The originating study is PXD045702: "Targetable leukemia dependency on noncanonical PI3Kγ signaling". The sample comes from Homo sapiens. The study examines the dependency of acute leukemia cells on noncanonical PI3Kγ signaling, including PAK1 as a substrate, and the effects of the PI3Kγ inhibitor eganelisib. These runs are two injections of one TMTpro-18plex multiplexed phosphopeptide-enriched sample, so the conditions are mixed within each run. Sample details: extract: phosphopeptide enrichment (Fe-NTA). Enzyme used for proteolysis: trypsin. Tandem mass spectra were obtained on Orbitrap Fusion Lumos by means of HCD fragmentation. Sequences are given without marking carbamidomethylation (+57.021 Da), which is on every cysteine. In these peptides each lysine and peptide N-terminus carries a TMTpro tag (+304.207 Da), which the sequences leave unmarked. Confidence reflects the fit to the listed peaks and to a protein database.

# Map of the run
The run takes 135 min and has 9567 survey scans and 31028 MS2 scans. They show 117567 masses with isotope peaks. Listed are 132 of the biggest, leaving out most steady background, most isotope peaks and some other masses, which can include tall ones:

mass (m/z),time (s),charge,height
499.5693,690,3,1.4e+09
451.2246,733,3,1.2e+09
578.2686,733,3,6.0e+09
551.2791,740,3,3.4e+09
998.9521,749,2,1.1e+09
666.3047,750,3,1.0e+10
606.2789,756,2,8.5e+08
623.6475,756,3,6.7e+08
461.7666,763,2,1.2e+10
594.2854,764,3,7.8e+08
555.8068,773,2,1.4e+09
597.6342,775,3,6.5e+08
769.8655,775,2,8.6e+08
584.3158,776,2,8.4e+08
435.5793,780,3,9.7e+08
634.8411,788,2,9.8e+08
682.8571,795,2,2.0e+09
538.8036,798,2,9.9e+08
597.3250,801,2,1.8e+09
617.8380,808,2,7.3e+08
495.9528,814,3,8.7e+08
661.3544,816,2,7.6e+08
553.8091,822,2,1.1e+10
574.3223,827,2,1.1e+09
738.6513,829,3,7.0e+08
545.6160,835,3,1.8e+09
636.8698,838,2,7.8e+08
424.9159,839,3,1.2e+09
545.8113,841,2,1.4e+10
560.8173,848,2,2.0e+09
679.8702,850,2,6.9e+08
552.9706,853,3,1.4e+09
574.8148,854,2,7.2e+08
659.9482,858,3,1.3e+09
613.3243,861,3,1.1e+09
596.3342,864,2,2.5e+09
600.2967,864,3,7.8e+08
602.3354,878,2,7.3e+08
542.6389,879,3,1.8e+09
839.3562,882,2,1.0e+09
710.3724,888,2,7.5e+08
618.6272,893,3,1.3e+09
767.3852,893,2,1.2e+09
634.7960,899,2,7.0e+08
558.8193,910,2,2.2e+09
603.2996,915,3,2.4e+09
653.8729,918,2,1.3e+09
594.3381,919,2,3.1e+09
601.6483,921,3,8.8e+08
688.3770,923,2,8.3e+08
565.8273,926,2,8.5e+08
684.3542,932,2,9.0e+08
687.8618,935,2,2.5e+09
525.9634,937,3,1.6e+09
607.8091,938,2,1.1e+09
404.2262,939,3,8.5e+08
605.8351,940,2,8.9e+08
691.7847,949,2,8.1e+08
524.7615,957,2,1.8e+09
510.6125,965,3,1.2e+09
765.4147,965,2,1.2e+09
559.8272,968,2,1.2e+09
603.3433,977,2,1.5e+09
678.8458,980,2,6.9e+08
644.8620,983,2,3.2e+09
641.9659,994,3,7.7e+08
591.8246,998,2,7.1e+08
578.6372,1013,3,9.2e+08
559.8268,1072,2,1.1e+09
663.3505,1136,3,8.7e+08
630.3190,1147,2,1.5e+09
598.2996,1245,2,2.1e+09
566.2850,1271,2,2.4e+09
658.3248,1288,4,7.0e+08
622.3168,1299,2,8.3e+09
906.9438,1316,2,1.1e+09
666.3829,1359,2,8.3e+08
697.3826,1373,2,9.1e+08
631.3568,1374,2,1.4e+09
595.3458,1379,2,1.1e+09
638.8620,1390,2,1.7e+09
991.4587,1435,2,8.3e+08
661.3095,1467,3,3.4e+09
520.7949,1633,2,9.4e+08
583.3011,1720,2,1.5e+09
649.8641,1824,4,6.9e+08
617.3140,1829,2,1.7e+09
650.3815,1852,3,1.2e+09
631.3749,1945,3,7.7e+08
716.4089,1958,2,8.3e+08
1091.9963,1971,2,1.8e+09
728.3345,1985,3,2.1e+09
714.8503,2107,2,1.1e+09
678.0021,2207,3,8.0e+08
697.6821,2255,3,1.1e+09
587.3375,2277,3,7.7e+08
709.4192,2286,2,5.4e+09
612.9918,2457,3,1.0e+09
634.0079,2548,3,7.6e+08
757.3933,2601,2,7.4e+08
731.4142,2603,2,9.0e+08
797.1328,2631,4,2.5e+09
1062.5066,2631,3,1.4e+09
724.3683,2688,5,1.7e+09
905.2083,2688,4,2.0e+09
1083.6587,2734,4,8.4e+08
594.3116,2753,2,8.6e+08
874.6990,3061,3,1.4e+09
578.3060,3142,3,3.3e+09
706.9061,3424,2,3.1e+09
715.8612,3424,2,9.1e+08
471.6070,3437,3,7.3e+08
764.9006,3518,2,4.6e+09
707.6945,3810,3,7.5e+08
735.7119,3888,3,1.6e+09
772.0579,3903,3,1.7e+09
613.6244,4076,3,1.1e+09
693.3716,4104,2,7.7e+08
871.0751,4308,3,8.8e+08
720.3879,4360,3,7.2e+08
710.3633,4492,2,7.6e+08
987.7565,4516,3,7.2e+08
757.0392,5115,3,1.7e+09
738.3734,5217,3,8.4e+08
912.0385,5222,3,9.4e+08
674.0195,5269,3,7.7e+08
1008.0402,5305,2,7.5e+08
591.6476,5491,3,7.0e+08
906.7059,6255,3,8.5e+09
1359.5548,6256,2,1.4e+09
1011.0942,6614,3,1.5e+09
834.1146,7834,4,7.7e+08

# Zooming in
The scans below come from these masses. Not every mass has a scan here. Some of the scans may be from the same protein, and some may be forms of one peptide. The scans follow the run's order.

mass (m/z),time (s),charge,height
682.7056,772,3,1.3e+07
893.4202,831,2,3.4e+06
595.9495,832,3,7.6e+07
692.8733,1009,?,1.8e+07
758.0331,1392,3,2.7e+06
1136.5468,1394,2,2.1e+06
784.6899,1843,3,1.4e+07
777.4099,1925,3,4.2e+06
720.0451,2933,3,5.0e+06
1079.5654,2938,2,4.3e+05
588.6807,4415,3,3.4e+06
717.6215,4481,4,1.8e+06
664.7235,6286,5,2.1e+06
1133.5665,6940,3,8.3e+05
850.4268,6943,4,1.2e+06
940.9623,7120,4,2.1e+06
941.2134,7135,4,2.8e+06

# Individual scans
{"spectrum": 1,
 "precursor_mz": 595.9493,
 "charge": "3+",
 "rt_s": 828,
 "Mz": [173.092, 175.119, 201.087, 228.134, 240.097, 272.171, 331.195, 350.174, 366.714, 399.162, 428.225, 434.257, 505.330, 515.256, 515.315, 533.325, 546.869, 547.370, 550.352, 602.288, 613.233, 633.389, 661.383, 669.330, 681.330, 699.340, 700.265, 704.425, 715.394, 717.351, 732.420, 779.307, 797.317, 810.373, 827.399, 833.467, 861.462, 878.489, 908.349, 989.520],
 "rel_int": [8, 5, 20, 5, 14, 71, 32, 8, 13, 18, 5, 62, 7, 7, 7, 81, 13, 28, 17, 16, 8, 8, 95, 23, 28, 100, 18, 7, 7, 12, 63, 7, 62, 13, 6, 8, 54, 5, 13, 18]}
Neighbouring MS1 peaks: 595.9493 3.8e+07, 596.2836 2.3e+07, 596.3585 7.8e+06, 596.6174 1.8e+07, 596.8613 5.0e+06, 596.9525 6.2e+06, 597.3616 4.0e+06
Proposed peptide: EVQAEQPSSSS(+79.97)PR, 0.90; EVQAEQPSSS(+79.97)SPR, 0.10
Too few site-determining ions to place the modification firmly.
Fragment matches, assuming the first:
- y1, 175.119
- y2, 272.171
- y5, 613.233
- y6, 700.265
- y7, 797.317
- y7 2+, 399.162
- b1, 434.257
- b2, 533.325
- b3, 661.383
- b4, 732.420
- b5, 861.462
- b6, 989.520
- y4-H3PO4, 428.225
- y5-H3PO4, 515.256
- y6-H3PO4, 602.288
- y7-H3PO4, 699.340
- y7-H2O, 779.307
- y7-H3PO4 2+, 350.174
- y8-H3PO4, 827.399
- y8-NH3, 908.349
- b2-H2O, 515.315
- b4-NH3, 715.394
- a2, 505.330
- a3, 633.389
- a4, 704.425
- a5, 833.467
- int(AE-CO), 173.092
- int(AE), 201.087
- int(VQ), 228.134

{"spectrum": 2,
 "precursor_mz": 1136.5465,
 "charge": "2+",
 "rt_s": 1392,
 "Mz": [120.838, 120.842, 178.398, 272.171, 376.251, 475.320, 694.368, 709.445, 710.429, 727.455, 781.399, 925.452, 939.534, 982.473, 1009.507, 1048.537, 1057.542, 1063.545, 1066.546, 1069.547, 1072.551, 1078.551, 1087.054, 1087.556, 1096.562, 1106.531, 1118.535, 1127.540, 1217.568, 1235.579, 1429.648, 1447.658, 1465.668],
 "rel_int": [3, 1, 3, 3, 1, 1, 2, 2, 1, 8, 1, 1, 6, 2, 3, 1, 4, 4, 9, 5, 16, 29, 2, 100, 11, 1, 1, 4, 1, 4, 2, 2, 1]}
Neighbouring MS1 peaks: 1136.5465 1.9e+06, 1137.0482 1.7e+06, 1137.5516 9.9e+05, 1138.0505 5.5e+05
Proposed peptide: SSSQSGSGPSS(+79.97)PDSVLRPR, 0.85; other, 0.15
Fragment matches:
- y2, 272.171
- y6, 727.455
- y8, 939.534
- y9, 1106.531
- b4, 694.368
- b5, 781.399
- b7, 925.452
- b8, 982.473
- y6-H2O, 709.445
- y6-NH3, 710.429
- b11-H3PO4, 1235.579
- b13-H3PO4, 1447.658
- p-H3PO4 2+, 1087.556
- p-H2O 2+, 1127.540

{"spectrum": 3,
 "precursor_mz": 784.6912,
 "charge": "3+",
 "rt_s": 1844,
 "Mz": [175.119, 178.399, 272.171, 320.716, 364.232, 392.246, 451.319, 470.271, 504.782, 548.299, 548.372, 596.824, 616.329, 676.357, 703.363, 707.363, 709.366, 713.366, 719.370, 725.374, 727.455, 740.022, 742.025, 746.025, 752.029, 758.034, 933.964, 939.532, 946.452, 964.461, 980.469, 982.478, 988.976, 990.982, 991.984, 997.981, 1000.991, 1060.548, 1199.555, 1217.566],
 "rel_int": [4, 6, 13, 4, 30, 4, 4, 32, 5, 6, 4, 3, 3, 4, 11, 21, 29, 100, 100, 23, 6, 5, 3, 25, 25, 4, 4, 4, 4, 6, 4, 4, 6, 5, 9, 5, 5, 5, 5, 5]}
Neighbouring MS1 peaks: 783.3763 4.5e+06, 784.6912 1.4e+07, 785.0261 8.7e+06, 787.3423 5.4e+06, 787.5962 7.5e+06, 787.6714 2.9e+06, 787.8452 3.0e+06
Proposed peptide: SSS(+79.97)QSGSGPSS(+79.97)PDSVLRPR, 0.35; SS(+79.97)SQSGSGPSS(+79.97)PDSVLRPR, 0.35; SSSQSGSGPS(+79.97)S(+79.97)PDSVLRPR, 0.10; SSSQS(+79.97)GSGPSS(+79.97)PDSVLRPR, 0.05
Too few site-determining ions to place the modification firmly.
Fragment matches, assuming the first:
- y1, 175.119
- y2, 272.171
- y5 2+, 320.716
- y6, 727.455
- y6 2+, 364.232
- y8, 939.532
- y8 2+, 470.271
- b1, 392.246
- y9-H3PO4 2+, 504.782
- y11-H3PO4 2+, 596.824
- b3-H3PO4, 548.299
- b4-H3PO4, 676.357
- b8-H3PO4, 964.461
- p-H3PO4 3+, 752.029

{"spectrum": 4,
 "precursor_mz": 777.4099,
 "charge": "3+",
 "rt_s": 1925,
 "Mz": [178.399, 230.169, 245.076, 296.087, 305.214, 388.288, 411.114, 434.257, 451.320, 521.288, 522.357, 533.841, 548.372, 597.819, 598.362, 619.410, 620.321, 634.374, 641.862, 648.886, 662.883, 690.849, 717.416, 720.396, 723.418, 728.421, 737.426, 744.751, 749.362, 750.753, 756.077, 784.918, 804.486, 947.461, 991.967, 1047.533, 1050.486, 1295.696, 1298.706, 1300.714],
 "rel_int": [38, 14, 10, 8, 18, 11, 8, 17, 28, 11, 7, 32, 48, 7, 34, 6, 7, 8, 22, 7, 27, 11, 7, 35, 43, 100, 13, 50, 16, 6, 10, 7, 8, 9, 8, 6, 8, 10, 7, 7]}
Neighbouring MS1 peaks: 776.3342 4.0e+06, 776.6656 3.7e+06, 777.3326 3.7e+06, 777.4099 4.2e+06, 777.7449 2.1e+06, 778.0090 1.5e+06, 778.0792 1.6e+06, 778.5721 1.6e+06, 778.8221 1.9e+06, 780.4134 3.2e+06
Proposed peptide: RRPS(+79.97)ALEADSPM(+15.99)APK, 0.90
Fragment matches:
- y1, 451.320
- y2, 548.372
- y3, 619.410
- b7 2+, 597.819
- b9 2+, 690.849
- b9-H3PO4 2+, 641.862
- p-H3PO4 3+, 744.751
- p-CH4SO 3+, 756.077
- cleaved tag, 305.214

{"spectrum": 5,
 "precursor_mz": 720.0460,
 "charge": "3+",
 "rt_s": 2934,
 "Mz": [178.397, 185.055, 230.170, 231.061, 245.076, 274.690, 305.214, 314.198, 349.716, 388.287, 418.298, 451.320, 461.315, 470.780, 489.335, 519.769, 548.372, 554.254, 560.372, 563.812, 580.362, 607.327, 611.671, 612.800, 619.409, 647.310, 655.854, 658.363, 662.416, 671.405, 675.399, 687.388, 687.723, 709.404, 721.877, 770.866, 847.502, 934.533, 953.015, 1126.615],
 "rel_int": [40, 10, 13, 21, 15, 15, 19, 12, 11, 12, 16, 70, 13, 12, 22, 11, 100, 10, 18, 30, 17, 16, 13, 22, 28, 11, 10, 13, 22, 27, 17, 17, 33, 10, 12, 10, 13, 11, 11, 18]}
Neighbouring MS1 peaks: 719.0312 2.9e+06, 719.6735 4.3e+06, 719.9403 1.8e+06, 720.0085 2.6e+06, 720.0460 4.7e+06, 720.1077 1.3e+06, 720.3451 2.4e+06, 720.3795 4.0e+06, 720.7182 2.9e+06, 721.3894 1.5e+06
Compared with scan 4, this peptide measures about 172.09 Da lighter. Recurring here: that scan's y1, y2 and y3.
Proposed peptide: RPS(+79.97)ALEADSPMAPK, 0.99
Fragment matches:
- y1, 451.320
- y2, 548.372
- y2 2+, 274.690
- y3, 619.409
- y5, 847.502
- y6, 934.533
- b1, 461.315
- b6 2+, 519.769
- b8 2+, 612.800
- b3-H3PO4 2+, 314.198
- b4-H3PO4 2+, 349.716
- b6-H3PO4 2+, 470.780
- b8-H3PO4, 1126.615
- b8-H3PO4 2+, 563.812
- b9-H3PO4 2+, 607.327
- b9-H2O 2+, 647.310
- b10-H3PO4 2+, 655.854
- p-H3PO4 3+, 687.388
- cleaved tag, 305.214
- p-H3PO4 3+ isotope, 687.723

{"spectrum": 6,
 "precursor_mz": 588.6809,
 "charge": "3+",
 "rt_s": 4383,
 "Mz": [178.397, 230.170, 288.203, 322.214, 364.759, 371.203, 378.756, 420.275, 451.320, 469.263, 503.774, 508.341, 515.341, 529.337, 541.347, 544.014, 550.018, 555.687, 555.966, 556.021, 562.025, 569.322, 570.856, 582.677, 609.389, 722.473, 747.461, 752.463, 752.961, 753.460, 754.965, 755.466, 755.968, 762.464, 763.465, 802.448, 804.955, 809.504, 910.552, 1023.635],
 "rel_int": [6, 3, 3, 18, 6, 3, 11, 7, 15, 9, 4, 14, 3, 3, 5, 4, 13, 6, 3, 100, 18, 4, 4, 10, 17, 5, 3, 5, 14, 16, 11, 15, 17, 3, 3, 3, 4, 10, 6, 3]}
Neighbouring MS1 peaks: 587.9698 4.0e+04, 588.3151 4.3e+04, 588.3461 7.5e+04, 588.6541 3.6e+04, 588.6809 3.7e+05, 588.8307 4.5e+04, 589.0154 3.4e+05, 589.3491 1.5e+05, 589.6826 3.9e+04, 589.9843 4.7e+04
Proposed peptide: RLS(+79.97)ITSLTGK, 0.99
Fragment matches:
- y1, 451.320
- y2, 508.341
- y3, 609.389
- y4, 722.473
- y5, 809.504
- y6, 910.552
- y7, 1023.635
- b3 2+, 371.203
- b3-H3PO4 2+, 322.214
- b4-H3PO4 2+, 378.756
- b5-H2O 2+, 469.263
- b7-H3PO4 2+, 529.337
- b7-H2O 2+, 569.322
- p-H3PO4 3+, 556.021
- p-H2O 3+, 582.677

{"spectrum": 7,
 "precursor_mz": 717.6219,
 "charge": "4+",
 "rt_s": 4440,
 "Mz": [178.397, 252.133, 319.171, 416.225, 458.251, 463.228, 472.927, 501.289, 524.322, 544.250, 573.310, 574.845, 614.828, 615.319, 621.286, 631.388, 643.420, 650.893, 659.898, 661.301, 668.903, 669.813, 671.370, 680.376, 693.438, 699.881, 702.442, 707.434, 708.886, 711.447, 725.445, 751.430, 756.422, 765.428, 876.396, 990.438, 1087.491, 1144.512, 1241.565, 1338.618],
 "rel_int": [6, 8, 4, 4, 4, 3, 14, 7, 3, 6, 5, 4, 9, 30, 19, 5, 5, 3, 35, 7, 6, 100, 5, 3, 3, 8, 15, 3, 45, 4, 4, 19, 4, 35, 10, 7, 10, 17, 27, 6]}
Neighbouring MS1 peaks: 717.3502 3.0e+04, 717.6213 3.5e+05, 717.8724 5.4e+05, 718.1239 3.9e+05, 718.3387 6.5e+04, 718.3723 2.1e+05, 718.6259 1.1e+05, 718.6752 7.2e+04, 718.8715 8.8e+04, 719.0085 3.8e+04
Proposed peptide: RLS(+79.97)GPLHTLGIPPGPNCTPAQGSR, 0.99
Fragment matches:
- y3, 319.171
- y6, 615.319
- y8, 876.396
- y9, 990.438
- y10, 1087.491
- y10 2+, 544.250
- y11, 1144.512
- y12, 1241.565
- y12 2+, 621.286
- y13, 1338.618
- y13 2+, 669.813
- b7 2+, 573.310
- b8 3+, 416.225
- b9 2+, 680.376
- b10 2+, 708.886
- b10 3+, 472.927
- b11 2+, 765.428
- y13-NH3 2+, 661.301
- b3-H3PO4, 643.420
- b7-H3PO4 2+, 524.322
- b8-H3PO4 2+, 574.845
- b8-H2O 2+, 614.828
- b9-H3PO4 2+, 631.388
- b9-H2O 2+, 671.370
- b10-H3PO4 2+, 659.898
- b10-H2O 2+, 699.881
- b11-H2O 2+, 756.422
- int(PPG), 252.133
- int(PPGPN), 463.228

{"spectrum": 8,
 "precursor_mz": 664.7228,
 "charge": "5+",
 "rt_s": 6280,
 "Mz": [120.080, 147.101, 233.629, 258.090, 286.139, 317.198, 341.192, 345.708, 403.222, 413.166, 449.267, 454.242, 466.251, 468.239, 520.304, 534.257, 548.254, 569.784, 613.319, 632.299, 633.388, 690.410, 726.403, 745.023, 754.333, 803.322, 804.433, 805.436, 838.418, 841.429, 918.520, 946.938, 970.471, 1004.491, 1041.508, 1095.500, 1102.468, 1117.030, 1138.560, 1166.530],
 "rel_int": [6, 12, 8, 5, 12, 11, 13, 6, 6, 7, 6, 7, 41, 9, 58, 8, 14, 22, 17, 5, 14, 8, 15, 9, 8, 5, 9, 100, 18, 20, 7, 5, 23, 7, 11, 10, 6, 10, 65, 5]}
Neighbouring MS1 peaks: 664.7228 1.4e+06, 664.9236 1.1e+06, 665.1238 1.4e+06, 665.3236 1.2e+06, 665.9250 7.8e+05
Proposed peptide: GSALGDLAPSRPPSFS(+79.97)PCPAEDLFPGHR, 0.60; GSALGDLAPSRPPS(+79.97)FSPCPAEDLFPGHR, 0.30; GSALGDLAPS(+79.97)RPPSFSPCPAEDLFPGHR, 0.10
Too few site-determining ions to place the modification firmly.
Fragment matches, assuming the first:
- y4, 466.251
- y4 2+, 233.629
- y5, 613.319
- y6, 726.403
- y7, 841.429
- y8, 970.471
- y9, 1041.508
- y10, 1138.560
- y10 2+, 569.784
- b2, 449.267
- b3, 520.304
- b4, 633.388
- b5, 690.410
- b6, 805.436
- b7, 918.520
- y17-H3PO4 2+, 946.938
- y20-H3PO4 2+, 1117.030
- int(PC), 258.090
- int(LGD), 286.139
- int(PSR), 341.192
- int(PAED), 413.166
- F immonium, 120.080

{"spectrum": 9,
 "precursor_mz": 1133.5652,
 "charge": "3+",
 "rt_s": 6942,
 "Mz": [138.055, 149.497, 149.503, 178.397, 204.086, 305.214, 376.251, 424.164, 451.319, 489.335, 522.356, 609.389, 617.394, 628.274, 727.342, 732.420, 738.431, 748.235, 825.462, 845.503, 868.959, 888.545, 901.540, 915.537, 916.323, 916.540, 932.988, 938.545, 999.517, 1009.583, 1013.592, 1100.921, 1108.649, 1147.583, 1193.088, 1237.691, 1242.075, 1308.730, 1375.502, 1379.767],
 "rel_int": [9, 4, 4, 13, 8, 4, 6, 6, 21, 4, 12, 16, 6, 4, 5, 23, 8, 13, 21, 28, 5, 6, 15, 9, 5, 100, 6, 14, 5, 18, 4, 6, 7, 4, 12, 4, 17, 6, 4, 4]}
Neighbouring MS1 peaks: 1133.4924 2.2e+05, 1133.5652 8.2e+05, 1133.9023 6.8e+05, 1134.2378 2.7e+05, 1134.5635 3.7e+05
Proposed peptide: ALQDLAPPCS(+79.97)PEPAGMAAEVALSESAK, 0.99
Fragment matches:
- y1, 451.319
- y2, 522.356
- y3, 609.389
- y4, 738.431
- y5, 825.462
- y6, 938.545
- y7, 1009.583
- y8, 1108.649
- y9, 1237.691
- y10, 1308.730
- y11, 1379.767
- y16 2+, 932.988
- y21 2+, 1242.075
- b1, 376.251
- b2, 489.335
- b3, 617.394
- b4, 732.420
- b5, 845.503
- b6, 916.540
- b7, 1013.592
- y21-H3PO4 2+, 1193.088
- a6, 888.545
- int(PPCS(+79.97)PE), 748.235
- cleaved tag, 305.214

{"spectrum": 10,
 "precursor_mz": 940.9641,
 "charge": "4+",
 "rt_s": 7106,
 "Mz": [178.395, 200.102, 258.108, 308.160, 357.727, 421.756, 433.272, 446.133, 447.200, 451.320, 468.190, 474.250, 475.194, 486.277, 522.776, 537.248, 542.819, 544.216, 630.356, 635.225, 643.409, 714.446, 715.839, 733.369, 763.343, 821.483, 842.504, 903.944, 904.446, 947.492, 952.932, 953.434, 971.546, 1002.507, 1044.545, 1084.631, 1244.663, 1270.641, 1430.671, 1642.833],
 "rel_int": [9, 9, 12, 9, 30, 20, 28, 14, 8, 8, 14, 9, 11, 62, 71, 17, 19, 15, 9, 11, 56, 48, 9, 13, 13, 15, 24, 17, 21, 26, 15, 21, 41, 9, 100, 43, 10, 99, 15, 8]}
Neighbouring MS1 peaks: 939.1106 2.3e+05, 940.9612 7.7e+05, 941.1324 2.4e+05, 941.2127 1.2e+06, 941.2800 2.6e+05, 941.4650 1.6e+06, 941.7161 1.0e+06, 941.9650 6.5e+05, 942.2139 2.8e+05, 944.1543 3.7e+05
Proposed peptide: GAPLAQELCSESIPVPS(+79.97)PLCPEPPGYTGPVTR, 0.90
Fragment matches:
- y6, 630.356
- y9, 947.492
- y9 2+, 474.250
- y10, 1044.545
- y10 2+, 522.776
- y12, 1270.641
- y13, 1430.671
- y13 2+, 715.839
- y17 2+, 952.932
- b2, 433.272
- b4, 643.409
- b5, 714.446
- b6, 842.504
- b7, 971.546
- b8, 1084.631
- b9, 1244.663
- y17-H3PO4 2+, 903.944
- b13-H2O, 1642.833
- int(AQ), 200.102
- int(QE), 258.108
- int(PS(+79.97)PL), 475.194
- int(PS(+79.97)PLC), 635.225
- y17-H3PO4 2+ isotope, 904.446
- y17 2+ isotope, 953.434

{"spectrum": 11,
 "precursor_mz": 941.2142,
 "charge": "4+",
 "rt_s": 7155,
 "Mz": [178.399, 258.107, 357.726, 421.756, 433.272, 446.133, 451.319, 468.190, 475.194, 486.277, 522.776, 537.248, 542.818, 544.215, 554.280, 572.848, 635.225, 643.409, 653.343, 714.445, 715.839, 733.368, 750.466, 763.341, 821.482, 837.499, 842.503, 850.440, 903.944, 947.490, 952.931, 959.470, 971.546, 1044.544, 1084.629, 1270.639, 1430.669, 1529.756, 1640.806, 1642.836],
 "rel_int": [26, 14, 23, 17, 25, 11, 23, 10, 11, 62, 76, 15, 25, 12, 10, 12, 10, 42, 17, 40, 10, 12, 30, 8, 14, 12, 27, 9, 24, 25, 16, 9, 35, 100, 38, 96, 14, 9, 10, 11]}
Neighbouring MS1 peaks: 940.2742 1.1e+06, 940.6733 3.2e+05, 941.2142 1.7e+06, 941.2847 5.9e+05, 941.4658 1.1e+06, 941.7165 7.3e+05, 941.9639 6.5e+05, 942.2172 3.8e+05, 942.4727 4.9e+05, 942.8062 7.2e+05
Proposed peptide: GAPLAQELCSESIPVPS(+79.97)PLCPEPPGYTGPVTR with an M+1 precursor, 0.90
Fragment matches:
- y8, 850.440
- y9, 947.490
- y10, 1044.544
- y10 2+, 522.776
- y12, 1270.639
- y13, 1430.669
- y13 2+, 715.839
- y15, 1640.806
- y17 2+, 952.931
- b2, 433.272
- b4, 643.409
- b5, 714.445
- b6, 842.503
- b7, 971.546
- b8, 1084.629
- y17-H3PO4 2+, 903.944
- b12-H2O, 1529.756
- b13-H2O, 1642.836
- int(QE), 258.107
- int(PS(+79.97)PL), 475.194
- int(PS(+79.97)PLC), 635.225

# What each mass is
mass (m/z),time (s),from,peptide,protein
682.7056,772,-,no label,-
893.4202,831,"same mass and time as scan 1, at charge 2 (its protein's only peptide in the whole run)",EVQAEQPSSSS(+79.97)PR (site uncertain),RBMX2 (rests on one peptide)
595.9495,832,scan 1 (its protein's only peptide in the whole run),EVQAEQPSSSS(+79.97)PR (site uncertain),RBMX2 (rests on one peptide)
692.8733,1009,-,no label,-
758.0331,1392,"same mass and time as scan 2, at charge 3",SSSQSGSGPSS(+79.97)PDSVLRPR,LRCH4
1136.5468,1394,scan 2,SSSQSGSGPSS(+79.97)PDSVLRPR,LRCH4
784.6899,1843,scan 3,SSS(+79.97)QSGSGPSS(+79.97)PDSVLRPR (site uncertain),LRCH4
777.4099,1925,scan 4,RRPS(+79.97)ALEADSPM(+15.99)APK,KIF18B
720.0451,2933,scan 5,RPS(+79.97)ALEADSPMAPK,KIF18B
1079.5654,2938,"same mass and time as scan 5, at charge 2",RPS(+79.97)ALEADSPMAPK,KIF18B
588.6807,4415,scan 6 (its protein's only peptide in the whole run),RLS(+79.97)ITSLTGK,DENND5B (rests on one peptide)
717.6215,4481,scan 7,RLS(+79.97)GPLHTLGIPPGPNCTPAQGSR,KIF18B
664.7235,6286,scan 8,GSALGDLAPSRPPSFS(+79.97)PCPAEDLFPGHR (site uncertain),LRCH4
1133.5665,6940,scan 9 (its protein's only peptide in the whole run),ALQDLAPPCS(+79.97)PEPAGMAAEVALSESAK,TSHZ1 (rests on one peptide)
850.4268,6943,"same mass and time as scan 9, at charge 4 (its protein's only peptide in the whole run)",ALQDLAPPCS(+79.97)PEPAGMAAEVALSESAK,TSHZ1 (rests on one peptide)
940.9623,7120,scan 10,GAPLAQELCSESIPVPS(+79.97)PLCPEPPGYTGPVTR,KIF18B
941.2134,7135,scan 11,GAPLAQELCSESIPVPS(+79.97)PLCPEPPGYTGPVTR with an M+1 precursor,KIF18B

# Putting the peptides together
- Scans 2, 3 and 8: 2 peptides of Leucine-rich repeat and calponin homology domain-containing protein 4 (LRCH4, O75427). These scans cover residues 266-293 and 511-529 of its 683 residues.
- Scans 4, 5, 7, 10 and 11: 4 peptides of Kinesin-like protein KIF18B (KIF18B, Q86Y91). These scans cover residues 563-594, 599-622 and 630-644 of its 852 residues.